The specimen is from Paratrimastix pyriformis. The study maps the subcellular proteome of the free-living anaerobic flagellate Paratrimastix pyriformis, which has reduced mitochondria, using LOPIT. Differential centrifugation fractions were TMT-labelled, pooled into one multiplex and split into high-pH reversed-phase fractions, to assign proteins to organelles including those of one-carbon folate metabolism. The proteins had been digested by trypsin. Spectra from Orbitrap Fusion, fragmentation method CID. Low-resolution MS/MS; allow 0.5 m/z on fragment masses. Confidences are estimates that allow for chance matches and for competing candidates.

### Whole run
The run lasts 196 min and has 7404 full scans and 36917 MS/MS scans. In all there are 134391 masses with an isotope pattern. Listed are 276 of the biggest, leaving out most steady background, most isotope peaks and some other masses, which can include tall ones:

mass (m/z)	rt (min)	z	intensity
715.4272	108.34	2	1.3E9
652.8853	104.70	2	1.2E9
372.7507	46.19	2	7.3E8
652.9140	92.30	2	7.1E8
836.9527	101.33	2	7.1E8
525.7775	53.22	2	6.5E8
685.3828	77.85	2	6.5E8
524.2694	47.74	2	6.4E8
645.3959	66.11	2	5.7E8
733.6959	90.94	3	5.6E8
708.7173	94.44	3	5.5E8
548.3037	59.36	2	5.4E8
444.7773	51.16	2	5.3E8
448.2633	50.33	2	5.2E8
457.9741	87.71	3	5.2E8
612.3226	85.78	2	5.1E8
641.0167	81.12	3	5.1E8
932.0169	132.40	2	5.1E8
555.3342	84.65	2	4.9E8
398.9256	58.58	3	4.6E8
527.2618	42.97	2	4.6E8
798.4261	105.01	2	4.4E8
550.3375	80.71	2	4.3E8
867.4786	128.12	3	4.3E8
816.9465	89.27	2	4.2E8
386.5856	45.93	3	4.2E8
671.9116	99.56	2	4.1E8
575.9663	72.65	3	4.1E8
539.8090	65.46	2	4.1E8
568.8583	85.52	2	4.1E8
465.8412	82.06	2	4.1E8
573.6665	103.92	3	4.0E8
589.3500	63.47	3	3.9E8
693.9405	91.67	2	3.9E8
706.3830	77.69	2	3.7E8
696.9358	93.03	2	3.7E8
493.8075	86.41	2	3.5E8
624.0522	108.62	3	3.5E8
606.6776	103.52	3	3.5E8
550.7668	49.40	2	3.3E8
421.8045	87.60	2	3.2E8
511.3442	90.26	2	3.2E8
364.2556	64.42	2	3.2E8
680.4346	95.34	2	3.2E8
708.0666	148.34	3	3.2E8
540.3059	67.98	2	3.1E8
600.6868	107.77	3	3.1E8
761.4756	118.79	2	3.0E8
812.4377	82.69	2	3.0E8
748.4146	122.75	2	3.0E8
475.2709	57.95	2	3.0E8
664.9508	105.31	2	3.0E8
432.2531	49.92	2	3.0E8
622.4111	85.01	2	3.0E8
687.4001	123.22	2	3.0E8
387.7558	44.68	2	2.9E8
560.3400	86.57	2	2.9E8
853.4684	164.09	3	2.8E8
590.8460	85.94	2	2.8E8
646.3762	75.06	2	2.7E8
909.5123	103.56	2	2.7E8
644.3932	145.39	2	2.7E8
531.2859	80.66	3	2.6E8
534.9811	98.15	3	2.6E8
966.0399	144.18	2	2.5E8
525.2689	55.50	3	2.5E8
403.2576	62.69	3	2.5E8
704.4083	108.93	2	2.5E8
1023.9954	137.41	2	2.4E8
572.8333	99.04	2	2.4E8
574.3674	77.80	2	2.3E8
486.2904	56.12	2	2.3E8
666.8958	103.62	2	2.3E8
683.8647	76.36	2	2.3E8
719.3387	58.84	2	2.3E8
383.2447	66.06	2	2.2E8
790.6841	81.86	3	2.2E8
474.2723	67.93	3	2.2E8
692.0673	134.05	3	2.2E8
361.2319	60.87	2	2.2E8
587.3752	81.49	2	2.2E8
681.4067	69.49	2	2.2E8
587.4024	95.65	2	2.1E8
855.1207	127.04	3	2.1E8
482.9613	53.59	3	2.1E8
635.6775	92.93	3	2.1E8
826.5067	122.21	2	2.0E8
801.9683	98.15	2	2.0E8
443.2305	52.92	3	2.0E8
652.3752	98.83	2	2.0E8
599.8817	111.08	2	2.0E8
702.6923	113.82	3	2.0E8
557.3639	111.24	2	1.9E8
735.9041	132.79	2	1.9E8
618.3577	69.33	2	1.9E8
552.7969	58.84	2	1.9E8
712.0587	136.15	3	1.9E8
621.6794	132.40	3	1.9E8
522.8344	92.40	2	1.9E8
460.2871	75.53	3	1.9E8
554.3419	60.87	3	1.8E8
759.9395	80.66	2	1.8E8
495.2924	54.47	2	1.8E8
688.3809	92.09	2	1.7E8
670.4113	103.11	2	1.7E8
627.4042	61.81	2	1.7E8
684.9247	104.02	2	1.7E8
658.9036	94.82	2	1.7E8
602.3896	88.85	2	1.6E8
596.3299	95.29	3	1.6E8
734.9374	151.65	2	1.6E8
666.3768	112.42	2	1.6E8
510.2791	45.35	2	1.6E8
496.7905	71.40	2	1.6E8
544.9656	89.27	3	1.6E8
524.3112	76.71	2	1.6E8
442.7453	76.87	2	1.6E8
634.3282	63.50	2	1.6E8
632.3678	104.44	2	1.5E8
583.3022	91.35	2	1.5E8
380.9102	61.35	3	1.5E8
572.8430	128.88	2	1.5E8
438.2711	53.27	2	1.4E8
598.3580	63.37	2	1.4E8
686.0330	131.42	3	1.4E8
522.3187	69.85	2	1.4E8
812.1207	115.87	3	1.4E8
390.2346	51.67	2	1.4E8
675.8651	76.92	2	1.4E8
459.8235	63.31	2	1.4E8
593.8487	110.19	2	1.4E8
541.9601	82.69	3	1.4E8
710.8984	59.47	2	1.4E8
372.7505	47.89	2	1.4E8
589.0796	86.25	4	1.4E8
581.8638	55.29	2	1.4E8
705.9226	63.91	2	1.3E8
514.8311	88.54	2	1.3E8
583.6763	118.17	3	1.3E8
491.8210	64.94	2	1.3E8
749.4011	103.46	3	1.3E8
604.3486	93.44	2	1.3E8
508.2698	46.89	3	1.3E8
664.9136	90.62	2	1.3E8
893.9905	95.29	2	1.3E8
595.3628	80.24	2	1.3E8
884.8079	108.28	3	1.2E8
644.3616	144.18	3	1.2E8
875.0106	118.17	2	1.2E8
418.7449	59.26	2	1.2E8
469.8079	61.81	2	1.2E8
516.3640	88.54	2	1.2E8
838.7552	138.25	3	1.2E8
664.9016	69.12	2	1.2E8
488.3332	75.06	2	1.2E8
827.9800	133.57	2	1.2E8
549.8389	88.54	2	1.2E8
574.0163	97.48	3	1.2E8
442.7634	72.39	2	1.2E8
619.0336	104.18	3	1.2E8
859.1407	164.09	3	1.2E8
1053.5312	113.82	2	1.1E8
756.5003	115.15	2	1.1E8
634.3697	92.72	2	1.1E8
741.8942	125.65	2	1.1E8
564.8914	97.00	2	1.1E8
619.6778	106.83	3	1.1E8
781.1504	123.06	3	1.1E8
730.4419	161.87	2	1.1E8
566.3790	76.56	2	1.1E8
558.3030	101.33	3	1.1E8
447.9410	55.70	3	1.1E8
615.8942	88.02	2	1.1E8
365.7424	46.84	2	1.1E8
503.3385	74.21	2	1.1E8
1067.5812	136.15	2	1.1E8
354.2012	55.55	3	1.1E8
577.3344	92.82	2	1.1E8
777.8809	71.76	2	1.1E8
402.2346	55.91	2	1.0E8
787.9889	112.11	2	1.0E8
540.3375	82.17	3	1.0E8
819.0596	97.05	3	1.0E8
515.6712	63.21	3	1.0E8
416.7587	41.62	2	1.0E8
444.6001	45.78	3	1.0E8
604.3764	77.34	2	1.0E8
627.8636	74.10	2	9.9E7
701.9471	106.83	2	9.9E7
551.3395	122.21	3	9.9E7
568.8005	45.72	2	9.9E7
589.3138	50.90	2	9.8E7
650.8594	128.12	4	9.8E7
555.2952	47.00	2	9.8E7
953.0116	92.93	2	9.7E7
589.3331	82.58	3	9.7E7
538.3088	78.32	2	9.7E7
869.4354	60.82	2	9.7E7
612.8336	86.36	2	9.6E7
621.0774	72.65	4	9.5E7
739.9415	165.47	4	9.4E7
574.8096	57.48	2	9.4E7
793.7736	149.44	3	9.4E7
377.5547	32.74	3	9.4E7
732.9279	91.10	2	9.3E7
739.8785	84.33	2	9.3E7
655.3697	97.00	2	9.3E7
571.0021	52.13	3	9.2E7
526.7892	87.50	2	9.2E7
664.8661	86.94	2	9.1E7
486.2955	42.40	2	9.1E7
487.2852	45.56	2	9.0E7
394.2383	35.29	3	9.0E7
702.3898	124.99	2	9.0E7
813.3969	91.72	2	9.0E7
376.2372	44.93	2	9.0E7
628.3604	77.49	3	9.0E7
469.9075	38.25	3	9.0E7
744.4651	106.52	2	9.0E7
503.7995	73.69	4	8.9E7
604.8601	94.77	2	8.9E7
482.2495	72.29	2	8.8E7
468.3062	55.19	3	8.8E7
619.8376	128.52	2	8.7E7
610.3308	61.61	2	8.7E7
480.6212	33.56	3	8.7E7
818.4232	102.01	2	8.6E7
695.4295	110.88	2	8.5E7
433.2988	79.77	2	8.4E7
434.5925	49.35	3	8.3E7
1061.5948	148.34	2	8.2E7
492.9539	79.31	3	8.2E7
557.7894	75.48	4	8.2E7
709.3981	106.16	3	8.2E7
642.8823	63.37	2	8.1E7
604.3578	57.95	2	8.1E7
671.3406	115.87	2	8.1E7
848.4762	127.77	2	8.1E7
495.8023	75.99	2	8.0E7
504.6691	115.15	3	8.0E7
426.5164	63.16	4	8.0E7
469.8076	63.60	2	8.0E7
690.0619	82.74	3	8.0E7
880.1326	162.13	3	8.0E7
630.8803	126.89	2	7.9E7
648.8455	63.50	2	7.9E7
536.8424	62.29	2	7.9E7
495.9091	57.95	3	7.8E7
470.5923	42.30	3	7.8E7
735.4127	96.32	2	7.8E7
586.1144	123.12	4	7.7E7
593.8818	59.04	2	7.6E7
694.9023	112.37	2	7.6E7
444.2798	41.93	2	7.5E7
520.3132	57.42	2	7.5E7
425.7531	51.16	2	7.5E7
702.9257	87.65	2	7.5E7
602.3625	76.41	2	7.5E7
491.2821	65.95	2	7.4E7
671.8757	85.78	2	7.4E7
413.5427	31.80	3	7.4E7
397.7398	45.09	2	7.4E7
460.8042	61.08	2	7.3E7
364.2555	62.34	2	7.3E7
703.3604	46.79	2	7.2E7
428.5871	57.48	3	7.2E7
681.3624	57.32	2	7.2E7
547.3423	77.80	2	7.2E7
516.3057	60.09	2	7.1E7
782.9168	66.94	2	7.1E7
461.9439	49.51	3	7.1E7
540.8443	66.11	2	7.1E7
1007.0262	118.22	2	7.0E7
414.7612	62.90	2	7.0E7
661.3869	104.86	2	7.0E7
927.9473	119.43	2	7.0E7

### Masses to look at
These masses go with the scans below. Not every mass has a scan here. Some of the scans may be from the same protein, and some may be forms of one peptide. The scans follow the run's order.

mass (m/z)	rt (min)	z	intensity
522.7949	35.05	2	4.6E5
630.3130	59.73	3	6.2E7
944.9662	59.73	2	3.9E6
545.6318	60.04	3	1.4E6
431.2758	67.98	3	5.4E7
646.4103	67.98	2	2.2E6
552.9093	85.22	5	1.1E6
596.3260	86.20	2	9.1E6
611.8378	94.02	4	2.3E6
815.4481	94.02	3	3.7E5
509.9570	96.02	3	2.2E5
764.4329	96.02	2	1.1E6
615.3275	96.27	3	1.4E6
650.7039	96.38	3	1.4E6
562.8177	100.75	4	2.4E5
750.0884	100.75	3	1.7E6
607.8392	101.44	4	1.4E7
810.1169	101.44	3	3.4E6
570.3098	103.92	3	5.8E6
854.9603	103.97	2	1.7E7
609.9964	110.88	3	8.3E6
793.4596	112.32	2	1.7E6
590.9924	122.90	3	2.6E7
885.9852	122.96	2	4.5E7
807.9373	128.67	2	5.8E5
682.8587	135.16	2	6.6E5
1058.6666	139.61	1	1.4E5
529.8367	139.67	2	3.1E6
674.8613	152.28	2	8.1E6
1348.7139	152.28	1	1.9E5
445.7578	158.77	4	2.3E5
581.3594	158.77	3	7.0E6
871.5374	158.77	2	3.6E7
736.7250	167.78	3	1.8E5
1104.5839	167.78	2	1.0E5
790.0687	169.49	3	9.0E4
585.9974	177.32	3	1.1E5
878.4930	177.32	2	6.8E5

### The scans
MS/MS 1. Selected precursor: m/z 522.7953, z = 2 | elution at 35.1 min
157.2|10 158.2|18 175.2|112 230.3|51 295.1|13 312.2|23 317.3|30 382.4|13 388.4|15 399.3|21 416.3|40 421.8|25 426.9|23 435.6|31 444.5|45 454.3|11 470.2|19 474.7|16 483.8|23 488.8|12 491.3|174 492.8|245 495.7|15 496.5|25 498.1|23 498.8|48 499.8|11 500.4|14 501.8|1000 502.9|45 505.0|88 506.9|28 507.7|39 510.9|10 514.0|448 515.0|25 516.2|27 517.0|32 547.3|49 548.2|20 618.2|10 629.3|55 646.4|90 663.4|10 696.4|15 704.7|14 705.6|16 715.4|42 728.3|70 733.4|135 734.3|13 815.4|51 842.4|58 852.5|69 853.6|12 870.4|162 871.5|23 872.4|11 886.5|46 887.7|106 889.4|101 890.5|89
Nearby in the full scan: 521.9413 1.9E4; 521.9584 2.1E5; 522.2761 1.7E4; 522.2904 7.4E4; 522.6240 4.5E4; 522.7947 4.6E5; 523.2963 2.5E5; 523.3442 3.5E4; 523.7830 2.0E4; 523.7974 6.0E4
Interpretation: [TMT6plex]-SVMVSHR - very strong, 99%
Source protein: phosphopyruvate hydratase (PAPYR_1396, A0SNX4)
Fragment ions: 514.0 = p-H2O++; 870.4 = b6+; 733.4 = b5+; 175.2 = y1+; 646.4 = b4+; 728.3 = y6+; 852.5 = b6-H2O+; 629.3 = y5+; 547.3 = b3+; 715.4 = b5-H2O+; 416.3 = b2+; 317.3 = b1+; 312.2 = y2+; 871.5 = b6+ iso1; 399.3 = y3+; 548.2 = b3+ iso1; 734.3 = b5+ iso1; 853.6 = b6-H2O+ iso1

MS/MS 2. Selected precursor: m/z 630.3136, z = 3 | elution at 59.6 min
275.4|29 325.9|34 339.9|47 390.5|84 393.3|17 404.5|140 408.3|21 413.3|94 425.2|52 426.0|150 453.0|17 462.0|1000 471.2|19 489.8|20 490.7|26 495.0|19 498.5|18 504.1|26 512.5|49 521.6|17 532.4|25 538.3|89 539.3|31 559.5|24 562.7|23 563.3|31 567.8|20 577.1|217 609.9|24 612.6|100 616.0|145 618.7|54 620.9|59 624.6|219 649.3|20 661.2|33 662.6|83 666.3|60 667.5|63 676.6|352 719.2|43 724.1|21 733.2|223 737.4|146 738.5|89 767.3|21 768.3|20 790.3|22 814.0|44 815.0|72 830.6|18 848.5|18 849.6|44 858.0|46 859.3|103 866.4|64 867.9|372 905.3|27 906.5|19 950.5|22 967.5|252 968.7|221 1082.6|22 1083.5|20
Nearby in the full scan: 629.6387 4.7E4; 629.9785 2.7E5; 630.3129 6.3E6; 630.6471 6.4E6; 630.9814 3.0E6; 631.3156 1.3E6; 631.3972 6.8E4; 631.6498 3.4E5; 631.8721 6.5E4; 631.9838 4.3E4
Interpretation: [TMT6plex]-YREEDTEAQLYSR - very strong, 99%
Source protein: Ubiquitinconjugating enzyme subfamily protein (PAPYR_6789, A0ABQ8UK41)
Fragment ions: 462.0 = b5++; 676.6 = b9++; 967.5 = y8+; 733.2 = b10++; 624.6 = p-H2O+++; 577.1 = b7++; 737.4 = y6+; 404.5 = b4++; 612.6 = b8++; 738.5 = y6+ iso1; 538.3 = y4+; 866.4 = y7+; 666.3 = y5+; 425.2 = y3+; 858.0 = b12++; 539.3 = y4+ iso1; 532.4 = b2-NH3+; 1082.6 = y9+; 950.5 = y8-NH3+; 649.3 = y5-NH3+

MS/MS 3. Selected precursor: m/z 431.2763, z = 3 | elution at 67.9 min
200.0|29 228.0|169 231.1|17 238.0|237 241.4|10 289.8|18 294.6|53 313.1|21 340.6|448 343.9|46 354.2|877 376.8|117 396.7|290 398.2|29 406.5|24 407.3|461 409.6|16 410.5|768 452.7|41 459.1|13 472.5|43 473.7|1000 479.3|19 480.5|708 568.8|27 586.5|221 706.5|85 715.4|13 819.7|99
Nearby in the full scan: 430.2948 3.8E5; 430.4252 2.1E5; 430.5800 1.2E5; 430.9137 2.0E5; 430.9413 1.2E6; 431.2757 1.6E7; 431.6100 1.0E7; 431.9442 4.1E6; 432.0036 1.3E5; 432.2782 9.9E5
Interpretation: [TMT6plex]-IHPEIPK[TMT6plex] - strong, 95%
Source protein: Ubiquitinconjugating enzyme subfamily protein (PAPYR_6789, A0ABQ8UK41)
Fragment ions: 354.2 = b4++; 410.5 = b5++; 480.5 = b2+; 586.5 = y3+; 819.7 = b5+; 706.5 = b4+

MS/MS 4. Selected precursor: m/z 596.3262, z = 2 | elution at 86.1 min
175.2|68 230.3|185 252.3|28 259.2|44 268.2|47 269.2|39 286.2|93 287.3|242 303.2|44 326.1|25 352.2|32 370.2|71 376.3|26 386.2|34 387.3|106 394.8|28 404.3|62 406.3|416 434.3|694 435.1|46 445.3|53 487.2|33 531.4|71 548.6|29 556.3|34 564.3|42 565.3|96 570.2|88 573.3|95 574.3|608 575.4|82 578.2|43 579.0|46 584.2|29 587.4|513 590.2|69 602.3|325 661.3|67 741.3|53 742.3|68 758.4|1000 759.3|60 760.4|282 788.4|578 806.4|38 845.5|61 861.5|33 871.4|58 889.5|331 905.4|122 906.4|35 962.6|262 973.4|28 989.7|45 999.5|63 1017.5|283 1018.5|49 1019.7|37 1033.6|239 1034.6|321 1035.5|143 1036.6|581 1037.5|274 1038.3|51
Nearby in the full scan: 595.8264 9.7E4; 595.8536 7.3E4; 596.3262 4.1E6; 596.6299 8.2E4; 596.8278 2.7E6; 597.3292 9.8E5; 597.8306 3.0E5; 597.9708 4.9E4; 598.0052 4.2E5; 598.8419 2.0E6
Interpretation: [TMT6plex]-GFPAWTQR - very strong, 99%
Source protein: phosphopyruvate hydratase (PAPYR_1396, A0SNX4)
Fragment ions: 758.4 = y6+; 434.3 = b2+; 788.4 = b5+; 587.4 = p-H2O++; 406.3 = a2+; 889.5 = b6+; 602.3 = b4+; 1017.5 = b7+; 287.3 = b1+; 905.4 = y7+; 387.3 = y3-NH3+; 573.3 = y4-NH3+; 286.2 = y2-NH3+; 531.4 = b3+; 590.2 = y4+; 175.2 = y1+; 661.3 = y5+; 999.5 = b7-H2O+; 404.3 = y3+; 759.3 = y6+ iso1; 871.4 = b6-H2O+; 741.3 = y6-NH3+; 1018.5 = b7+ iso1; 435.1 = b2+ iso1; 259.2 = a1+; 303.2 = y2+; 906.4 = y7+ iso1; 386.2 = y3-H2O+; 584.2 = b4-H2O+

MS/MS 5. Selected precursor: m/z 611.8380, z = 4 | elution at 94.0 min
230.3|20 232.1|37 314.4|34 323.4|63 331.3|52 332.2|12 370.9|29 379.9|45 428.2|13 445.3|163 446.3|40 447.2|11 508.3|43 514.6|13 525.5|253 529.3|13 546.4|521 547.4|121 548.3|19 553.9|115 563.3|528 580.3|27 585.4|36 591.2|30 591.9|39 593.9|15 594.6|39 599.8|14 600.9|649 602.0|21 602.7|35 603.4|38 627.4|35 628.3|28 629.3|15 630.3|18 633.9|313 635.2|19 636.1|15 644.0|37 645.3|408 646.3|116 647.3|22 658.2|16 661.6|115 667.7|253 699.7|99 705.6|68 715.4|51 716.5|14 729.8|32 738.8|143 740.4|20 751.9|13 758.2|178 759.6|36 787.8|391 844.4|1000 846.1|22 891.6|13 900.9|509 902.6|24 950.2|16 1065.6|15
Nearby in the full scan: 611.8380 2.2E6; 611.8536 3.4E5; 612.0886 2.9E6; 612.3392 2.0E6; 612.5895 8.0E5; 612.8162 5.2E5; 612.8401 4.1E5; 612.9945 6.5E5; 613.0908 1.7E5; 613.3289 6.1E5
Interpretation: [TMT6plex]-M[Oxidation]IPHHVQVVGDDLLVTNVGR - very strong, 98%
Source protein: phosphopyruvate hydratase (PAPYR_1396, A0SNX4)
Fragment ions: 844.4 = b13++; 600.9 = b14+++; 563.3 = b13+++; 546.4 = y5+; 900.9 = b14++; 645.3 = y6+; 787.8 = b12++; 633.9 = b15+++; 667.7 = b16+++; 525.5 = b12+++; 445.3 = y4+; 738.8 = b18+++; 547.4 = y5+ iso1; 646.3 = y6+ iso1; 323.4 = y6++; 331.3 = y3+; 379.9 = y7++; 446.3 = y4+ iso1; 644.0 = b9++; 232.1 = y2+; 627.4 = y6-H2O+; 740.4 = y7-H2O+

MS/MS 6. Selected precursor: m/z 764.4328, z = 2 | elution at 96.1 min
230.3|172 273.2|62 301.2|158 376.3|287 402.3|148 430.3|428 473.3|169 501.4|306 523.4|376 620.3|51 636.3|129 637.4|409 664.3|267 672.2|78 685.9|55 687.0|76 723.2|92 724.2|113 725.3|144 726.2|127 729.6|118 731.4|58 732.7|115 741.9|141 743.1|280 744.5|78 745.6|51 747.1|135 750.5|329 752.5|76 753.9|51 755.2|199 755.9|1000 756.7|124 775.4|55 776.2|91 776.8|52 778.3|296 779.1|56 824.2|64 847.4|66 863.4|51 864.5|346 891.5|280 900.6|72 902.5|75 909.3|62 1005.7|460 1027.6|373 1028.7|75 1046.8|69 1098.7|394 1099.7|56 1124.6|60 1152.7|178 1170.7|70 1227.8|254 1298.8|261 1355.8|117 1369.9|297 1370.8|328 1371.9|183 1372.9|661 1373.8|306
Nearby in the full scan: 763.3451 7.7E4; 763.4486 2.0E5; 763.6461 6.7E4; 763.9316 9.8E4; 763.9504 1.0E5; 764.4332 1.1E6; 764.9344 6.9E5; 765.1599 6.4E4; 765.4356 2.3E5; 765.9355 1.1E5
Interpretation: [TMT6plex]-AQ[Deamidated]AYNLNFK[TMT6plex] - very strong, 99%
Source protein: phosphopyruvate hydratase (PAPYR_1396, A0SNX4)
Fragment ions: 755.9 = p-H2O++; 1005.7 = b7+; 430.3 = b2+; 637.4 = y3+; 1098.7 = y7+; 523.4 = y2+; 1027.6 = y6+; 864.5 = y5+; 750.5 = y4+; 501.4 = b3+; 778.3 = b5+; 376.3 = y1+; 891.5 = b6+; 664.3 = b4+; 1227.8 = y8+; 1152.7 = b8+; 473.3 = a3+; 301.2 = b1+; 402.3 = a2+; 1028.7 = y6+ iso1; 273.2 = a1+; 1124.6 = a8+; 1099.7 = y7+ iso1; 620.3 = y3-NH3+

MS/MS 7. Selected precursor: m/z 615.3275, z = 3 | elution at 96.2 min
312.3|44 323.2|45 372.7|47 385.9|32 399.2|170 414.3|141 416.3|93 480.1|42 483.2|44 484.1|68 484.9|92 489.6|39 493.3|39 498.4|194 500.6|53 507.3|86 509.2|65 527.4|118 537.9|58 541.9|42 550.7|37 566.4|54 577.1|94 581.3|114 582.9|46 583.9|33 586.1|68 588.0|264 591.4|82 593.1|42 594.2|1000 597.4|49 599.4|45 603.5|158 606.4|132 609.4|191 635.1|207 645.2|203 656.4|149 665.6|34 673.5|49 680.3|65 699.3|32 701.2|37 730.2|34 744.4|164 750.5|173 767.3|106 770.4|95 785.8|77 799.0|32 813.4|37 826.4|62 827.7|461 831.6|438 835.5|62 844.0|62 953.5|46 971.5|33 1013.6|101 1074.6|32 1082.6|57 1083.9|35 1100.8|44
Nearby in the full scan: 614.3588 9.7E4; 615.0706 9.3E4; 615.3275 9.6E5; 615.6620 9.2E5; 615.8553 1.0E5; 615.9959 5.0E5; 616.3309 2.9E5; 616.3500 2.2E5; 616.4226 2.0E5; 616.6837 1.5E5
Interpretation: [TMT6plex]-LALENGWSVM[Oxidation]VSHR - very strong, 99%
Source protein: phosphopyruvate hydratase (PAPYR_1396, A0SNX4)
Fragment ions: 827.7 = b6+; 831.6 = y7+; 645.2 = y5+; 498.4 = y4+ or b7-H2O++; 609.4 = p-H2O+++; 399.2 = y3+; 744.4 = y6+; 656.4 = b4+; 414.3 = b2+; 527.4 = b3+; 767.3 = b12++; 1013.6 = b7+; 770.4 = b5+; 416.3 = y7++; 507.3 = b7++; 591.4 = b9-H2O++; 835.5 = b13++; 537.9 = y9++; 1082.6 = b8-H2O+; 1100.8 = b8+; 312.3 = y2+; 1074.6 = y9+

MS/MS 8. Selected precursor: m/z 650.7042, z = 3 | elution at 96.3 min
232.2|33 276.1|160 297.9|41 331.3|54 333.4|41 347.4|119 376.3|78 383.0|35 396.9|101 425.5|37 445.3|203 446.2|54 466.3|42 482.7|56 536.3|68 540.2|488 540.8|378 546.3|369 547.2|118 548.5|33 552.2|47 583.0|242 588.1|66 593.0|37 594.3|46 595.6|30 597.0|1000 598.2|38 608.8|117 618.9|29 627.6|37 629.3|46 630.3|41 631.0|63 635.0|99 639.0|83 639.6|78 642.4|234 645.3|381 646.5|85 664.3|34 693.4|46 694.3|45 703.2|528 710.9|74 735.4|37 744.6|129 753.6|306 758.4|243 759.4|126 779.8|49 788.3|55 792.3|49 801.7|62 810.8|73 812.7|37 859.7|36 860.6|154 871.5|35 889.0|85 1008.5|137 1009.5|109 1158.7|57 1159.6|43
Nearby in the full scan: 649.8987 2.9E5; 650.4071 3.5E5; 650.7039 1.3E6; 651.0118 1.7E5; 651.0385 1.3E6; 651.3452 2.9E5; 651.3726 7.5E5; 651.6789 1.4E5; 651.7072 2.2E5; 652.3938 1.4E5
Compared with scan 5, the neutral mass is about 494.23 Da lighter. Shared peaks include that scan's y2+, y3+, y4+, y5+ and y6+. Moved by the same mass, divided by the ion's charge: scan 5's b9++ to 396.9 (b5++ here), b12++ to 540.2 (b8++ here), b13++ to 597.0 (b9++ here).
Interpretation: [TMT6plex]-HVQVVGDDLLVTNVGR - very strong, 99%
Source protein: phosphopyruvate hydratase (PAPYR_1396, A0SNX4)
Fragment ions: 597.0 = b9++; 703.2 = b11++; 540.2 = b8++; 645.3 = y6+; 546.3 = y5+; 753.6 = b12++; 758.4 = y7+; 445.3 = y4+; 744.6 = b12-H2O++; 759.4 = y7+ iso1; 347.4 = b4++; 547.2 = y5+ iso1; 396.9 = b5++; 646.5 = y6+ iso1; 889.0 = b15++; 1158.7 = y11+; 331.3 = y3+; 446.2 = y4+ iso1; 594.3 = b3+; 693.4 = b4+; 629.3 = y12++; 1159.6 = y11+ iso1; 466.3 = b2+; 871.5 = y8+; 232.2 = y2+

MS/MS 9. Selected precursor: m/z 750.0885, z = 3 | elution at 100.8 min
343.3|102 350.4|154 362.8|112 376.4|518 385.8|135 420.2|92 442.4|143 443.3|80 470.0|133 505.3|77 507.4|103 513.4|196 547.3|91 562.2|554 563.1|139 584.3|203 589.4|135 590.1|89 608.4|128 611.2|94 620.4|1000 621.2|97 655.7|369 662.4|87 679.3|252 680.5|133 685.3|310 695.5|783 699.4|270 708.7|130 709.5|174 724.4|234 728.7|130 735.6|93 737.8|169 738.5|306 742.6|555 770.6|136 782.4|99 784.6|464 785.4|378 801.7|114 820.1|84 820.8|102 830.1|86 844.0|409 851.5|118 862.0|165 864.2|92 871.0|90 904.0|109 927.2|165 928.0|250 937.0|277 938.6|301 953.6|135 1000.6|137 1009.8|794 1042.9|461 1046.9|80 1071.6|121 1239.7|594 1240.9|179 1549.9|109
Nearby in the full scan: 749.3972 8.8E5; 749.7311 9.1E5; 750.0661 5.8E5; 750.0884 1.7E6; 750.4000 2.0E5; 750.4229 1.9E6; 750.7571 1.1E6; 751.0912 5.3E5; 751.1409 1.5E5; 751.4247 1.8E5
Interpretation: [TMT6plex]-LVAATGPVAPAADDAHWK[TMT6plex] - very strong, 99%
Source protein: Ubiquitinconjugating enzyme subfamily protein (PAPYR_6789, A0ABQ8UK41)
Fragment ions: 620.4 = y9++; 1009.8 = b9+; 1239.7 = y9+; 742.6 = b6+; 562.2 = y2+; 376.4 = y1+; 844.0 = b16++; 655.7 = y10++; 685.3 = b5+; 938.6 = b8+; 937.0 = b17++; 699.4 = y3+; 928.0 = b17-H2O++; 724.4 = b6-H2O+; 584.3 = b4+; 513.4 = b3+; 1240.9 = y9+ iso1; 350.4 = y3++; 442.4 = b2+; 563.1 = y2+ iso1; 1000.6 = y6+; 770.6 = y4+; 953.6 = y17++; 589.4 = b11++; 385.8 = y4++; 1071.6 = y7+; 1549.9 = b15+; 904.0 = y16++; 343.3 = b1+; 782.4 = y13++; 505.3 = b9++

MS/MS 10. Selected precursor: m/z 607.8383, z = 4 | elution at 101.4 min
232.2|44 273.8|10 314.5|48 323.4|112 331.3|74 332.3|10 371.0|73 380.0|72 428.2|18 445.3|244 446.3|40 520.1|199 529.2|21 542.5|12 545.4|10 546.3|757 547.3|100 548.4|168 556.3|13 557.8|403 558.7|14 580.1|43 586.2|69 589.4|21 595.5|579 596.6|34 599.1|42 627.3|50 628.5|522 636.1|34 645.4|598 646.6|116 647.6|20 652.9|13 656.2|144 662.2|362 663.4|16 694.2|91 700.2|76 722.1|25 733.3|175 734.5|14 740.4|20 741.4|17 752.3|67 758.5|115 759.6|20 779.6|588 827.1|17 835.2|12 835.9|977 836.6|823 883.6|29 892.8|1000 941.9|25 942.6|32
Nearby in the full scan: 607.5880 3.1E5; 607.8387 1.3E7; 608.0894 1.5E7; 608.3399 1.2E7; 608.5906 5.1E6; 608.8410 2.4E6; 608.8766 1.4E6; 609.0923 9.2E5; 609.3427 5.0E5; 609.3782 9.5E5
Against scan 5, this peptide measures about 16.00 Da lighter. Recurring here: scan 5's y2+, y3+, y4+, y5+, y6+, y6++ and y7++. Moved by the same mass, divided by the ion's charge: scan 5's b9++ to 636.1, b12++ to 779.6, b12+++ to 520.1, b13+++ to 557.8, b14++ to 892.8.
Interpretation: [TMT6plex]-MIPHHVQVVGDDLLVTNVGR - very strong, 99%
Source protein: phosphopyruvate hydratase (PAPYR_1396, A0SNX4)
Fragment ions: 892.8 = b14++; 835.9 = b13++; 546.3 = y5+; 645.4 = y6+; 779.6 = b12++; 595.5 = b14+++; 628.5 = b15+++; 557.8 = b13+++; 662.2 = b16+++; 445.3 = y4+; 520.1 = b12+++; 733.3 = b18+++; 656.2 = b10-NH3++ or b16-H2O+++; 646.6 = y6+ iso1; 758.5 = y7+; 323.4 = y6++; 547.3 = y5+ iso1; 331.3 = y3+; 380.0 = y7++; 232.2 = y2+; 580.1 = y11++; 636.1 = b9++; 883.6 = b14-H2O++; 722.1 = b11++; 529.2 = y5-NH3+; 759.6 = y7+ iso1

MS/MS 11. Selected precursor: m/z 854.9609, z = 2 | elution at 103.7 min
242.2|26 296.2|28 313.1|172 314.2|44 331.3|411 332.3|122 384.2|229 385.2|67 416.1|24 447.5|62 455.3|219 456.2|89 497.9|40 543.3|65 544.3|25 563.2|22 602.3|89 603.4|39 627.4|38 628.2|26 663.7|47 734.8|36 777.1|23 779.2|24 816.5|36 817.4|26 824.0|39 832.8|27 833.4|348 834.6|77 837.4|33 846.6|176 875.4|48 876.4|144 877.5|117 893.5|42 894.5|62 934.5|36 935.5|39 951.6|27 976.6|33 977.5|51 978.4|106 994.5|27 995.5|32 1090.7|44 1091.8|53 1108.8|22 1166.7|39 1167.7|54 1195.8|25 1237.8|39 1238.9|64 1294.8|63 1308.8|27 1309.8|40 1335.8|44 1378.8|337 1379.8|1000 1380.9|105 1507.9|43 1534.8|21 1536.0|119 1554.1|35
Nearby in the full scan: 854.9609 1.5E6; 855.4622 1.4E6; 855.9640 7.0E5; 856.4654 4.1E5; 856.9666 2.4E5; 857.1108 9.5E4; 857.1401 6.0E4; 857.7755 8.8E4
Interpretation: [Acetyl]-AQAAAFITPPRPDGVR - very strong, 99%
Source protein: Ubiquitinconjugating enzyme subfamily protein (PAPYR_6789, A0ABQ8UK41)
Fragment ions: 1379.8 = y13-NH3+; 331.3 = y3+; 1378.8 = b13+; 384.2 = b4+; 455.3 = b5+; 313.1 = b3+; 1380.9 = y13-NH3+ iso1; 602.3 = b6+; 456.2 = b5+ iso1; 385.2 = b4+ iso1; 543.3 = y5+; 977.5 = y9-NH3+; 1090.7 = y10-NH3+; 893.5 = y8+; 497.9 = y9++; 603.4 = b6+ iso1; 1166.7 = b11+; 1237.8 = y11-NH3+; 816.5 = b8+; 976.6 = y9-H2O+; 296.2 = b3-NH3+; 994.5 = y9+; 1308.8 = y12-NH3+; 242.2 = b2+; 544.3 = y5+ iso1; 1534.8 = b15+

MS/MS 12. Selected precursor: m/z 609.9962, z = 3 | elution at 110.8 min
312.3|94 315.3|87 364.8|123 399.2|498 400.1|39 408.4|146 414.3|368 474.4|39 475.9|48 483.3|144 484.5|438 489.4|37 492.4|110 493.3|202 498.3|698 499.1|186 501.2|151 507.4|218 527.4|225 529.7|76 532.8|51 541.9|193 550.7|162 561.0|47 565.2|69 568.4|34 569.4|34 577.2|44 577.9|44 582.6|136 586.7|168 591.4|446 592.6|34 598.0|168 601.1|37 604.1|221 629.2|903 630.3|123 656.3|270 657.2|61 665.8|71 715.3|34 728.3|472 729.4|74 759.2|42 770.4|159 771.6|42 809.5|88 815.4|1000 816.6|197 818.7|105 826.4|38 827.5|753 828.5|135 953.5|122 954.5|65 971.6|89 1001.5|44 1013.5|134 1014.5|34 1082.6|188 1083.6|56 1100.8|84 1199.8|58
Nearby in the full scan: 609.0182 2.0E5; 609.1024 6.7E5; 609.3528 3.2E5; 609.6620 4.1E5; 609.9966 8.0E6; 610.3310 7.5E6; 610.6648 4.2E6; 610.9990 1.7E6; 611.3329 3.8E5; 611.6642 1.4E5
Compared with scan 7, the neutral mass is about 15.99 Da lighter. The peaks in common include scan 7's b2+, b3+, b4+, b5+, b7+, b7++, y2+ and y3+. Moved by the same mass, divided by the ion's charge: scan 7's y5+ to 629.2, y6+ to 728.3, y7+ to 815.4, y7++ to 408.4, y9++ to 529.7.
Interpretation: [TMT6plex]-LALENGWSVMVSHR - very strong, 99%
Source protein: phosphopyruvate hydratase (PAPYR_1396, A0SNX4)
Fragment ions: 815.4 = y7+; 629.2 = y5+; 827.5 = b6+ or b13++; 498.3 = y4+; 399.2 = y3+; 728.3 = y6+; 591.4 = b9-H2O++; 414.3 = b2+; 656.3 = b4+; 527.4 = b3+; 604.1 = p-H2O+++; 507.4 = b7++; 541.9 = b8-H2O++; 1082.6 = b8-H2O+; 499.1 = y4+ iso1; 586.7 = y10++; 550.7 = b8++; 770.4 = b5+; 501.2 = y8++; 408.4 = y7++; 1013.5 = b7+; 630.3 = y5+ iso1; 364.8 = y6++; 492.4 = y8-H2O++; 818.7 = b13-H2O++; 312.3 = y2+; 809.5 = b6-H2O+; 315.3 = a1+ or y5++; 529.7 = y9++; 729.4 = y6+ iso1; 665.8 = b10++; 657.2 = b4+ iso1; 1199.8 = b9+; 577.9 = y10-H2O++; 1001.5 = y8+; 771.6 = b5+ iso1; 400.1 = y3+ iso1; 1014.5 = b7+ iso1

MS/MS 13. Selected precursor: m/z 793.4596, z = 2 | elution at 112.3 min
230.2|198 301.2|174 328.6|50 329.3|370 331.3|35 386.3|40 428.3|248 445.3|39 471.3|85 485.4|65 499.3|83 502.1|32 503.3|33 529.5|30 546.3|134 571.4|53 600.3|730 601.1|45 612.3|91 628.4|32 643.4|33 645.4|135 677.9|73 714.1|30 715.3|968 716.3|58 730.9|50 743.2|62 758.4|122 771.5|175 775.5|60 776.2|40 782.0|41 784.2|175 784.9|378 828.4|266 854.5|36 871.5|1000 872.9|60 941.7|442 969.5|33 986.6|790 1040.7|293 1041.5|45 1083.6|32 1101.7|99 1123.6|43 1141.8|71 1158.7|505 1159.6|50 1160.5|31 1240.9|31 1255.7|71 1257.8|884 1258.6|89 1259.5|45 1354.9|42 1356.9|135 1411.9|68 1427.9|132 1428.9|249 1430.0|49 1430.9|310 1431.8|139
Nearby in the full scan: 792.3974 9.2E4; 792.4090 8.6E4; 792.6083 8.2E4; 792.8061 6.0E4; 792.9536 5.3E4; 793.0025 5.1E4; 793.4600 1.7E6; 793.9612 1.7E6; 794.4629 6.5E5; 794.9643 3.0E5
Relative to scan 8, the neutral mass is about 364.19 Da lighter. Shared peaks include that scan's y3+, y4+, y5+, y6+, y7+, y8+ and y11+. Shifted by that mass: scan 8's b4+ to 329.3 (b1+ here).
Interpretation: [TMT6plex]-VVGDDLLVTNVGR - very strong, 99%
Source protein: phosphopyruvate hydratase (PAPYR_1396, A0SNX4)
Fragment ions: 871.5 = y8+; 715.3 = b5+; 1257.8 = y12+; 986.6 = y9+; 600.3 = b4+; 1158.7 = y11+; 941.7 = b7+; 784.9 = p-H2O++; 329.3 = b1+; 1040.7 = b8+; 828.4 = b6+; 428.3 = b2+; 301.2 = a1+; 645.4 = y6+; 546.3 = y5+; 758.4 = y7+; 1101.7 = y10+; 1258.6 = y12+ iso1; 1141.8 = b9+; 1255.7 = b10+; 1411.9 = b12+; 485.4 = b3+; 716.3 = b5+ iso1; 1159.6 = y11+ iso1; 1041.5 = b8+ iso1; 601.1 = b4+ iso1; 1123.6 = b9-H2O+; 1354.9 = b11+; 445.3 = y4+; 854.5 = y8-NH3+; 331.3 = y3+; 969.5 = y9-NH3+; 1083.6 = y10-H2O+; 628.4 = y6-NH3+

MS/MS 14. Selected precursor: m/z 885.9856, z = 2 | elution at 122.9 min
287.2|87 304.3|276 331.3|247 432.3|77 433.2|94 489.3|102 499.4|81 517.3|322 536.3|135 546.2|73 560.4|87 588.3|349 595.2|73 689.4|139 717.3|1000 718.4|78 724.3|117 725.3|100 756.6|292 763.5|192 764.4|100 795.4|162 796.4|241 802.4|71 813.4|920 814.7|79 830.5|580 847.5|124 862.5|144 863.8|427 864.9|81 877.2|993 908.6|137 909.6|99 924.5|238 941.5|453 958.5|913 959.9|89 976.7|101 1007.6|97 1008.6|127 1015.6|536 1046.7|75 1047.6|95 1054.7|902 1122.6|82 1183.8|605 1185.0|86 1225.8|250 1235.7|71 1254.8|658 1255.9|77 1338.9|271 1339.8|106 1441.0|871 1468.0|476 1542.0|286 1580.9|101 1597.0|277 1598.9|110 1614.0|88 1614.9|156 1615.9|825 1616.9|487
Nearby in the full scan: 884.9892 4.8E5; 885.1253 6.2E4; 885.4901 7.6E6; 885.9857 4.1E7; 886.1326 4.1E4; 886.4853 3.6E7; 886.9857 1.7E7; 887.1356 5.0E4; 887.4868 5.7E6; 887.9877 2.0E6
Interpretation: [TMT6plex]-TWAELQGPLLEER - very strong, 99%
Source protein: Ubiquitinconjugating enzyme subfamily protein (PAPYR_6789, A0ABQ8UK41)
Fragment ions: 717.3 = b4+; 877.2 = p-H2O++; 813.4 = y7+; 958.5 = b6+; 1054.7 = y9+; 1441.0 = y12+; 1254.8 = y11+; 1183.8 = y10+; 830.5 = b5+; 1015.6 = b7+; 1468.0 = b11+; 941.5 = y8+; 588.3 = b3+; 517.3 = b2+; 756.6 = y6+; 1597.0 = b12+; 304.3 = y2+; 1338.9 = b10+; 1225.8 = b9+; 331.3 = b1+; 689.4 = a4+; 1339.8 = b10+ iso1; 489.3 = a2+; 433.2 = y3+; 560.4 = a3+; 287.2 = y2-NH3+; 1185.0 = y10+ iso1; 499.4 = b2-H2O+; 718.4 = b4+ iso1; 1255.9 = y11+ iso1; 546.2 = y4+; 802.4 = a5+

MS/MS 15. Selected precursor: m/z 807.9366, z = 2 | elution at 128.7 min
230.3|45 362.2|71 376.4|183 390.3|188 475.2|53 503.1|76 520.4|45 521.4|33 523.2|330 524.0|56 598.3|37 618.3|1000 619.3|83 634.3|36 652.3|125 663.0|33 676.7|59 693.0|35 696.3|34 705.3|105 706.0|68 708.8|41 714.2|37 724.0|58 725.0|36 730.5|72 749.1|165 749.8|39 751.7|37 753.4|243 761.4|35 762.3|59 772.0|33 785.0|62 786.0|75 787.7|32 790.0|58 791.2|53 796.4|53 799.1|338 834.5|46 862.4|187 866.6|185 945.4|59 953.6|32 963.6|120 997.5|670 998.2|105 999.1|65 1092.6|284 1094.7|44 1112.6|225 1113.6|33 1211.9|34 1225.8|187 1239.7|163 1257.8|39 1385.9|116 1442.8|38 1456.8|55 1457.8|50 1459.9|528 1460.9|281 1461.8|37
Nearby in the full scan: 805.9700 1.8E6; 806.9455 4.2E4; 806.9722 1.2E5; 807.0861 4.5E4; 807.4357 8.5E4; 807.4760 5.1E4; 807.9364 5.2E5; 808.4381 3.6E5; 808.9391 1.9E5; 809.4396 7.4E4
Interpretation: [TMT6plex]-C[Carbamidomethyl]LDMLTEFK[TMT6plex] - very strong, 99%
Source protein: Ubiquitinconjugating enzyme subfamily protein (PAPYR_6789, A0ABQ8UK41)
Fragment ions: 618.3 = b3+; 997.5 = y6+; 799.1 = p-H2O++; 523.2 = y2+; 1092.6 = b7+; 753.4 = y4+; 1112.6 = y7+; 390.3 = b1+; 862.4 = b5+; 1225.8 = y8+; 866.6 = y5+; 376.4 = y1+; 749.1 = b4+; 1239.7 = b8+; 652.3 = y3+; 963.6 = b6+; 619.3 = b3+ iso1; 503.1 = b2+; 362.2 = a1+; 945.4 = b6-H2O+; 475.2 = a2+; 834.5 = a5+; 1094.7 = y7-H2O+; 634.3 = y3-H2O+; 1113.6 = y7+ iso1

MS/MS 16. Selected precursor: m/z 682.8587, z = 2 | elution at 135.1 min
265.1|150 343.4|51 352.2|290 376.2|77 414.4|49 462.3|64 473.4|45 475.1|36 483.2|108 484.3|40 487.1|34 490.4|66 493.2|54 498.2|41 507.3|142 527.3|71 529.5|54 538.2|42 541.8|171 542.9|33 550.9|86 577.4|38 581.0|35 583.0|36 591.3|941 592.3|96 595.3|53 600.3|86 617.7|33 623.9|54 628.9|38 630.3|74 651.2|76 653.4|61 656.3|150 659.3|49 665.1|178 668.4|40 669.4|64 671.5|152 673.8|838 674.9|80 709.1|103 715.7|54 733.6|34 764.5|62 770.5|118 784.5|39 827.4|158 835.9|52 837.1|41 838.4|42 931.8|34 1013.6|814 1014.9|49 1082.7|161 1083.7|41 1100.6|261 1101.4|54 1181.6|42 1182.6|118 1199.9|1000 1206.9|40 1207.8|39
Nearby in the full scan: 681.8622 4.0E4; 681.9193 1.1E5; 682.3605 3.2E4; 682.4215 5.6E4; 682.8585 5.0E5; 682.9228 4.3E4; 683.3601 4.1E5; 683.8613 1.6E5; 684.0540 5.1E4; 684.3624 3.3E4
Against scan 7, the neutral mass is about 479.26 Da lighter. The peaks in common include scan 7's b2+, b3+, b4+, b5+, b6+, b7+ and b8+. Moved by the same mass: that scan's y6+ to 265.1 (y2+ here), y7+ to 352.2 (y3+ here), y9+ to 595.3 (y5+ here).
Interpretation: [TMT6plex]-LALENGWSVM[Oxidation] - very strong, 99%
Source protein: phosphopyruvate hydratase (PAPYR_1396, A0SNX4)
Fragment ions: 1199.9 = b9+; 673.8 = p-H2O++; 1013.6 = b7+; 352.2 = y3+; 1100.6 = b8+; 1082.7 = b8-H2O+; 827.4 = b6+; 656.3 = b4+; 265.1 = y2+; 1182.6 = b9-NH3+; 770.5 = b5+; 709.1 = y6+; 527.3 = b3+; 595.3 = y5+; 343.4 = b1+; 414.4 = b2+; 1181.6 = b9-H2O+; 538.2 = y4+; 838.4 = y7+

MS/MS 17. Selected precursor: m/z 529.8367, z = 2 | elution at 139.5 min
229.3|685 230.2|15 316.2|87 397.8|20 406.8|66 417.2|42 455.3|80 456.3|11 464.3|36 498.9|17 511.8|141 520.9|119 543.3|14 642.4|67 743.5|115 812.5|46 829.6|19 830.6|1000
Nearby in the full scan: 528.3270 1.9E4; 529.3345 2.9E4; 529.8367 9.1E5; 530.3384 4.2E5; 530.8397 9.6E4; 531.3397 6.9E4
Interpretation: [TMT6plex]-ILSVTSPL - very strong, 99%
Source protein: Ubiquitinconjugating enzyme subfamily protein (PAPYR_6789, A0ABQ8UK41)
Fragment ions: 830.6 = b6+; 229.3 = y2+; 520.9 = p-H2O++; 743.5 = b5+; 316.2 = y3+; 642.4 = b4+; 812.5 = b6-H2O+; 417.2 = y4+; 543.3 = b3+

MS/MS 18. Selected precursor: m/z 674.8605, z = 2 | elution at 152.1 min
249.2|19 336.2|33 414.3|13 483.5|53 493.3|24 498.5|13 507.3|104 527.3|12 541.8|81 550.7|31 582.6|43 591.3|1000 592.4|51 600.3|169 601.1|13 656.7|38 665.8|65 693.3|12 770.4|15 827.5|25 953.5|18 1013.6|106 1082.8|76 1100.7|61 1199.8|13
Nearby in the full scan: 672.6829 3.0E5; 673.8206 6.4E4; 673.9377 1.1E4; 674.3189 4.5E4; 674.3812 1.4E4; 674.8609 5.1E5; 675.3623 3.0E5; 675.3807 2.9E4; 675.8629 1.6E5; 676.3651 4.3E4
Against scan 16, this peptide measures about 16.00 Da lighter. Shared peaks include that scan's b2+, b3+, b4+, b5+, b6+, b7+, b8+ and b9+. Moved by the same mass: that scan's y2+ to 249.2, y3+ to 336.2.
Interpretation: [TMT6plex]-LALENGWSVM - very strong, 99%
Source protein: phosphopyruvate hydratase (PAPYR_1396, A0SNX4)
Fragment ions: 1013.6 = b7+; 1082.8 = b8-H2O+; 665.8 = p-H2O++; 1100.7 = b8+; 656.7 = b4+; 336.2 = y3+; 827.5 = b6+; 249.2 = y2+; 770.4 = b5+; 414.3 = b2+; 1199.8 = b9+; 527.3 = b3+

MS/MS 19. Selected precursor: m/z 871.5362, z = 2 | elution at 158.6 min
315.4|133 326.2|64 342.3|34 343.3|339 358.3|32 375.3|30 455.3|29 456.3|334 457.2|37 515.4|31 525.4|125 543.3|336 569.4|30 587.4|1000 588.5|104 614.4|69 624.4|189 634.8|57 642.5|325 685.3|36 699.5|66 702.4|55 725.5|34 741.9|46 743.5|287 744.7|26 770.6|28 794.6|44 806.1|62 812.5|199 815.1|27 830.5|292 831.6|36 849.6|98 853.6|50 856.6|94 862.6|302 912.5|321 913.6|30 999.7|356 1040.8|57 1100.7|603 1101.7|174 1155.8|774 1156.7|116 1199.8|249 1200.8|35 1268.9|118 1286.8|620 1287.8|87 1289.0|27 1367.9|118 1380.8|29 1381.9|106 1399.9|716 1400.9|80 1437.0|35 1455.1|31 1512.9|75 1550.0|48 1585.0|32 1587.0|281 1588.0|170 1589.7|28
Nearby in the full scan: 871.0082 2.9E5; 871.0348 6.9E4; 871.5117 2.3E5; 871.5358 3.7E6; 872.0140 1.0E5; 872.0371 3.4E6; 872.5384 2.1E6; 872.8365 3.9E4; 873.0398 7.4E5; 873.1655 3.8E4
Relative to scan 17, the neutral mass is about 683.40 Da heavier. Recurring here: that scan's b3+, b4+, b5+ and b6+. Moved by the same mass: scan 17's y2+ to 912.5 (y8+ here), y3+ to 999.7 (y9+ here), y4+ to 1100.7 (y10+ here).
Interpretation: [TMT6plex]-ILSVTSPLDLVSLR - very strong, 99%
Source protein: Ubiquitinconjugating enzyme subfamily protein (PAPYR_6789, A0ABQ8UK41)
Fragment ions: 587.4 = y5+; 1155.8 = b9+; 1399.9 = y13+; 1286.8 = y12+; 1100.7 = y10+; 999.7 = y9+; 343.3 = b1+; 543.3 = b3+; 456.3 = b2+; 642.5 = b4+; 912.5 = y8+; 862.6 = p-H2O++; 830.5 = b6+; 743.5 = b5+; 1199.8 = y11+; 812.5 = b6-H2O+; 624.4 = b4-H2O+; 1101.7 = y10+ iso1; 315.4 = a1+; 525.4 = b3-H2O+; 1268.9 = b10+; 1367.9 = b11+; 1156.7 = b9+ iso1; 1381.9 = y13-H2O+; 588.5 = y5+ iso1; 1287.8 = y12+ iso1; 1400.9 = y13+ iso1; 614.4 = a4+; 1040.8 = b8+; 702.4 = y6+; 1550.0 = b13-H2O+; 457.2 = b2+ iso1; 831.6 = b6+ iso1; 1200.8 = y11+ iso1; 1437.0 = b12-H2O+; 725.5 = b5-H2O+; 358.3 = y3-NH3+; 1455.1 = b12+; 515.4 = a3+; 375.3 = y3+; 913.6 = y8+ iso1; 569.4 = y5-H2O+

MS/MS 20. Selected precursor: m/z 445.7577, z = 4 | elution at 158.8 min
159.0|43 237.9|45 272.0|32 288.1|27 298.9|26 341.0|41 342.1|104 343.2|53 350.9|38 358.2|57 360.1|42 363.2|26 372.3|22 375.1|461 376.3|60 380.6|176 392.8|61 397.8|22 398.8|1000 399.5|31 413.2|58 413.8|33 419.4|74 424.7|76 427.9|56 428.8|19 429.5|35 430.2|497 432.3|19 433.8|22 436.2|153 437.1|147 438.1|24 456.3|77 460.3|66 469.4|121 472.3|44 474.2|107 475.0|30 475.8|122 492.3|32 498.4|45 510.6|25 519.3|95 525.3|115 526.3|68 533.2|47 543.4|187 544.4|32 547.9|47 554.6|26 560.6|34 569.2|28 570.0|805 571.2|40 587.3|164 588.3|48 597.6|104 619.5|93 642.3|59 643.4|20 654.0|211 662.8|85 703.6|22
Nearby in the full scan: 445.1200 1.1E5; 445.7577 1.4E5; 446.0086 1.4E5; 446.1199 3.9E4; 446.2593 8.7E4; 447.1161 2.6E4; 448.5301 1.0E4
Against scan 19, the neutral mass is about 37.94 Da heavier. The peaks in common include scan 19's b3+, b4+, y3+ and y5+.
Interpretation: [TMT6plex]-ILSVTSPLDLVSLR with a calcium ion in place of two protons (+37.947 Da) (unlocalised) - strong, 90%
Source protein: Ubiquitinconjugating enzyme subfamily protein (PAPYR_6789, A0ABQ8UK41)
Fragment ions: 570.0 = y10++; 375.1 = y3+; 654.0 = b10++ or y12-H2O++; 543.4 = b3+; 587.3 = y5+; 475.8 = y8++; 525.3 = b3-H2O+; 474.2 = y4+; 597.6 = b9++; 519.3 = y9++; 619.5 = y11++; 662.8 = y12++; 376.3 = y3+ iso1; 642.3 = b4+; 544.4 = b3+ iso1; 288.1 = y2+; 643.4 = b4+ iso1

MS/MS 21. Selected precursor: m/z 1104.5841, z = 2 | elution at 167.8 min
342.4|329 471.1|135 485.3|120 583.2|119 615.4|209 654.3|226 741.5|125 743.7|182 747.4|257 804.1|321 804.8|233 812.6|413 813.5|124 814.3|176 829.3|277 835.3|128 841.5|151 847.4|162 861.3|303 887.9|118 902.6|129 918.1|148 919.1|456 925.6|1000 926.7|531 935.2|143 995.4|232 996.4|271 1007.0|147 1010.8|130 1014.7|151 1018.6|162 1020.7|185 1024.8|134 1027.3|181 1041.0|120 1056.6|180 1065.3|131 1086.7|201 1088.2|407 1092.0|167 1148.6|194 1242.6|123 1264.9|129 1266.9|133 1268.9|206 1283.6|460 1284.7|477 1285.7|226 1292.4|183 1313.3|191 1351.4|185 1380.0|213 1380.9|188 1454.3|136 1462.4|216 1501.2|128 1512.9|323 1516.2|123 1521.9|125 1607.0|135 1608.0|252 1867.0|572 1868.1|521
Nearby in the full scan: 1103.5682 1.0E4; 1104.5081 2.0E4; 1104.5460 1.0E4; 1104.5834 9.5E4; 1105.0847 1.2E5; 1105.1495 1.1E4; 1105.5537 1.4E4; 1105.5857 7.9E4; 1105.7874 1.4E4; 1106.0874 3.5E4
Interpretation: [TMT6plex]-LPTISALPLEDNLMEWH - very strong, 99%
Source protein: Ubiquitinconjugating enzyme subfamily protein (PAPYR_6789, A0ABQ8UK41)
Fragment ions: 925.6 = b7+; 1867.0 = b15+; 926.7 = b7+ iso1; 1868.1 = b15+ iso1; 1283.6 = y10+; 812.6 = b6+; 342.4 = y2+; 829.3 = y6+; 654.3 = b4+; 1380.0 = b11+; 1380.9 = b11+ iso1; 471.1 = y3+; 1607.0 = b13+; 1264.9 = b10+; 741.5 = b5+; 813.5 = b6+ iso1

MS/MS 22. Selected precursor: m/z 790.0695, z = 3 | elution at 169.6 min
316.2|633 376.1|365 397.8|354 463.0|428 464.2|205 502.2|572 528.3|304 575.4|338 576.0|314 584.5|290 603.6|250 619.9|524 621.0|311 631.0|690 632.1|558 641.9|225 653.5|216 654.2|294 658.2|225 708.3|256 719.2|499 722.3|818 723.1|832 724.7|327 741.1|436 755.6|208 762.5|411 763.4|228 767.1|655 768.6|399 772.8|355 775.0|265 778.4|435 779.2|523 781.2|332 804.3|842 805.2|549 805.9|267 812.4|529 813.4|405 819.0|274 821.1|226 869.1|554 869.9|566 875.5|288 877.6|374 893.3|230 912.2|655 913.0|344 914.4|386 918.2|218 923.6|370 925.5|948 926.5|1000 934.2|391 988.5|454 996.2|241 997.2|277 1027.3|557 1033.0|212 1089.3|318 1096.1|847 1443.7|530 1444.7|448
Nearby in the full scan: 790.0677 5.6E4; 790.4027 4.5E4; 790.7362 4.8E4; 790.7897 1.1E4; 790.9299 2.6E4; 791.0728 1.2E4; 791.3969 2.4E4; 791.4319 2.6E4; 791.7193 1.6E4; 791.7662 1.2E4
Against scan 21, this peptide measures about 160.03 Da heavier. The peaks in common include that scan's b4+, b6+ and b7+. Moved by the same mass: scan 21's y2+ to 502.2 (y3+ here), y3+ to 631.0 (y4+ here), y10+ to 1443.7 (y11+ here).
Interpretation: [TMT6plex]-LPTISALPLEDNLMEWHC[Carbamidomethyl] - very strong, 99%
Source protein: Ubiquitinconjugating enzyme subfamily protein (PAPYR_6789, A0ABQ8UK41)
Fragment ions: 925.5 = b7+; 804.3 = b13++; 722.3 = y11++; 631.0 = y4+; 316.2 = y2+; 502.2 = y3+; 869.9 = b14++; 1027.3 = b16++; 1443.7 = y11+; 812.4 = b6+; 779.2 = y12++; 1444.7 = y11+ iso1; 934.2 = b15++; 914.4 = y15++; 654.2 = b4+; 875.5 = y6+

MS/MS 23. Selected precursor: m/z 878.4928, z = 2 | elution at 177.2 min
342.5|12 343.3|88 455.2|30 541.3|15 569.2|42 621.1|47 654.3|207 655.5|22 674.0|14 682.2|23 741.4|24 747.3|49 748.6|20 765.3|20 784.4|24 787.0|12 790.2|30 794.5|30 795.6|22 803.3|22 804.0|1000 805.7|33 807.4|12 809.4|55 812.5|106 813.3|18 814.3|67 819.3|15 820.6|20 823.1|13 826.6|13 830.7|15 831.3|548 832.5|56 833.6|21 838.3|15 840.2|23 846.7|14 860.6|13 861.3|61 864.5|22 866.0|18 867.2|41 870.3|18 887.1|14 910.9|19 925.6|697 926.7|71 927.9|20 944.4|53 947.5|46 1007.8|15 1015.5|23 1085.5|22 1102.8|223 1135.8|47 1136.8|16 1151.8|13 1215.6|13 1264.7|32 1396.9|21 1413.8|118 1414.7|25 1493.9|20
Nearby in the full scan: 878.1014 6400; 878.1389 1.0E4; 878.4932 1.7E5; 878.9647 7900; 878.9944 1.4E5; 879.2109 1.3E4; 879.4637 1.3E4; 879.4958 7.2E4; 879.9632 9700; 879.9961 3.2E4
Against scan 21, this peptide measures about 452.18 Da lighter. The peaks in common include scan 21's b4+, b5+, b6+, b7+ and b10+. Moved by the same mass: scan 21's y10+ to 831.3 (y7+ here).
Interpretation: [TMT6plex]-LPTISALPLEDNLM - very strong, 99%
Source protein: Ubiquitinconjugating enzyme subfamily protein (PAPYR_6789, A0ABQ8UK41)
Fragment ions: 925.6 = b7+; 831.3 = y7+; 1102.8 = y10+; 654.3 = b4+; 1413.8 = y13+; 812.5 = b6+; 343.3 = b1+; 926.7 = b7+ iso1; 814.3 = y7-NH3+; 944.4 = y8+; 621.1 = y5+; 1135.8 = b9+; 1264.7 = b10+; 794.5 = b6-H2O+; 1414.7 = y13+ iso1; 784.4 = a6+; 741.4 = b5+; 1015.5 = y9+; 655.5 = b4+ iso1; 1085.5 = y10-NH3+; 1493.9 = b12+; 1136.8 = b9+ iso1

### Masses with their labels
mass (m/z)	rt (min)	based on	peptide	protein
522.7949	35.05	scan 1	[TMT6plex]-SVMVSHR	phosphopyruvate hydratase (A0SNX4)
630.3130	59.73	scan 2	[TMT6plex]-YREEDTEAQLYSR	Ubiquitinconjugating enzyme subfamily protein (A0ABQ8UK41)
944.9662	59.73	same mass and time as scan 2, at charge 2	[TMT6plex]-YREEDTEAQLYSR	Ubiquitinconjugating enzyme subfamily protein (A0ABQ8UK41)
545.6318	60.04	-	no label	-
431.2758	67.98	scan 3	[TMT6plex]-IHPEIPK[TMT6plex]	Ubiquitinconjugating enzyme subfamily protein (A0ABQ8UK41)
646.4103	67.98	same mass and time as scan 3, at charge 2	[TMT6plex]-IHPEIPK[TMT6plex]	Ubiquitinconjugating enzyme subfamily protein (A0ABQ8UK41)
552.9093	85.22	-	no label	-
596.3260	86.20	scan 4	[TMT6plex]-GFPAWTQR	phosphopyruvate hydratase (A0SNX4)
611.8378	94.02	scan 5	[TMT6plex]-M[Oxidation]IPHHVQVVGDDLLVTNVGR	phosphopyruvate hydratase (A0SNX4)
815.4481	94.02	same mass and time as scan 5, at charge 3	[TMT6plex]-M[Oxidation]IPHHVQVVGDDLLVTNVGR	phosphopyruvate hydratase (A0SNX4)
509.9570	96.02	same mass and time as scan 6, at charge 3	[TMT6plex]-AQ[Deamidated]AYNLNFK[TMT6plex]	phosphopyruvate hydratase (A0SNX4)
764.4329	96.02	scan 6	[TMT6plex]-AQ[Deamidated]AYNLNFK[TMT6plex]	phosphopyruvate hydratase (A0SNX4)
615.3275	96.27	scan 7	[TMT6plex]-LALENGWSVM[Oxidation]VSHR	phosphopyruvate hydratase (A0SNX4)
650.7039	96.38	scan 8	[TMT6plex]-HVQVVGDDLLVTNVGR	phosphopyruvate hydratase (A0SNX4)
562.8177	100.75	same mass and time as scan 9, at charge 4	[TMT6plex]-LVAATGPVAPAADDAHWK[TMT6plex]	Ubiquitinconjugating enzyme subfamily protein (A0ABQ8UK41)
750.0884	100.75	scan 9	[TMT6plex]-LVAATGPVAPAADDAHWK[TMT6plex]	Ubiquitinconjugating enzyme subfamily protein (A0ABQ8UK41)
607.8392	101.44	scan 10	[TMT6plex]-MIPHHVQVVGDDLLVTNVGR	phosphopyruvate hydratase (A0SNX4)
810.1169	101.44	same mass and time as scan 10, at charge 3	[TMT6plex]-MIPHHVQVVGDDLLVTNVGR	phosphopyruvate hydratase (A0SNX4)
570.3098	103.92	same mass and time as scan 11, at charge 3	[Acetyl]-AQAAAFITPPRPDGVR	Ubiquitinconjugating enzyme subfamily protein (A0ABQ8UK41)
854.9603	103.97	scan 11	[Acetyl]-AQAAAFITPPRPDGVR	Ubiquitinconjugating enzyme subfamily protein (A0ABQ8UK41)
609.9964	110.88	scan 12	[TMT6plex]-LALENGWSVMVSHR	phosphopyruvate hydratase (A0SNX4)
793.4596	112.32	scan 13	[TMT6plex]-VVGDDLLVTNVGR	phosphopyruvate hydratase (A0SNX4)
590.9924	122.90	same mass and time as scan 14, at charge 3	[TMT6plex]-TWAELQGPLLEER	Ubiquitinconjugating enzyme subfamily protein (A0ABQ8UK41)
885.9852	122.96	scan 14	[TMT6plex]-TWAELQGPLLEER	Ubiquitinconjugating enzyme subfamily protein (A0ABQ8UK41)
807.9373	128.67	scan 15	[TMT6plex]-C[Carbamidomethyl]LDMLTEFK[TMT6plex]	Ubiquitinconjugating enzyme subfamily protein (A0ABQ8UK41)
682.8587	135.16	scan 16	[TMT6plex]-LALENGWSVM[Oxidation]	phosphopyruvate hydratase (A0SNX4)
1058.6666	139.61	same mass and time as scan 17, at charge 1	[TMT6plex]-ILSVTSPL	Ubiquitinconjugating enzyme subfamily protein (A0ABQ8UK41)
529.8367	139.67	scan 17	[TMT6plex]-ILSVTSPL	Ubiquitinconjugating enzyme subfamily protein (A0ABQ8UK41)
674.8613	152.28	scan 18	[TMT6plex]-LALENGWSVM	phosphopyruvate hydratase (A0SNX4)
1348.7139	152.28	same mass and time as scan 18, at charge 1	[TMT6plex]-LALENGWSVM	phosphopyruvate hydratase (A0SNX4)
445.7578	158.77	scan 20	[TMT6plex]-ILSVTSPLDLVSLR + a calcium ion in place of two protons (+37.947 Da) (site open)	Ubiquitinconjugating enzyme subfamily protein (A0ABQ8UK41)
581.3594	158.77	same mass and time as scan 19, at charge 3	[TMT6plex]-ILSVTSPLDLVSLR	Ubiquitinconjugating enzyme subfamily protein (A0ABQ8UK41)
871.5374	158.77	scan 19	[TMT6plex]-ILSVTSPLDLVSLR	Ubiquitinconjugating enzyme subfamily protein (A0ABQ8UK41)
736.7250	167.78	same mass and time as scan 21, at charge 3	[TMT6plex]-LPTISALPLEDNLMEWH	Ubiquitinconjugating enzyme subfamily protein (A0ABQ8UK41)
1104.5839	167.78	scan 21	[TMT6plex]-LPTISALPLEDNLMEWH	Ubiquitinconjugating enzyme subfamily protein (A0ABQ8UK41)
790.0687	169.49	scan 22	[TMT6plex]-LPTISALPLEDNLMEWHC[Carbamidomethyl]	Ubiquitinconjugating enzyme subfamily protein (A0ABQ8UK41)
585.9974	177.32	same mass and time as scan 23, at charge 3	[TMT6plex]-LPTISALPLEDNLM	Ubiquitinconjugating enzyme subfamily protein (A0ABQ8UK41)
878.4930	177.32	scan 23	[TMT6plex]-LPTISALPLEDNLM	Ubiquitinconjugating enzyme subfamily protein (A0ABQ8UK41)

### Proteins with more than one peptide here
- Scans 1, 4, 5, 6, 7, 8, 10, 12, 13, 16 and 18: 8 peptides of phosphopyruvate hydratase (PAPYR_1396, A0SNX4). These scans cover residues 255-263, 312-331, 363-376 and 428-435 of its 440 residues.
- Scans 2, 3, 9, 11, 14, 15, 17, 19, 20, 21, 22 and 23: 11 peptides of Ubiquitinconjugating enzyme subfamily protein (PAPYR_6789, A0ABQ8UK41). These scans cover residues 2-17, 36-53, 111-119, 145-157, 234-247, 346-352, 389-401 and 555-572 of its 1479 residues.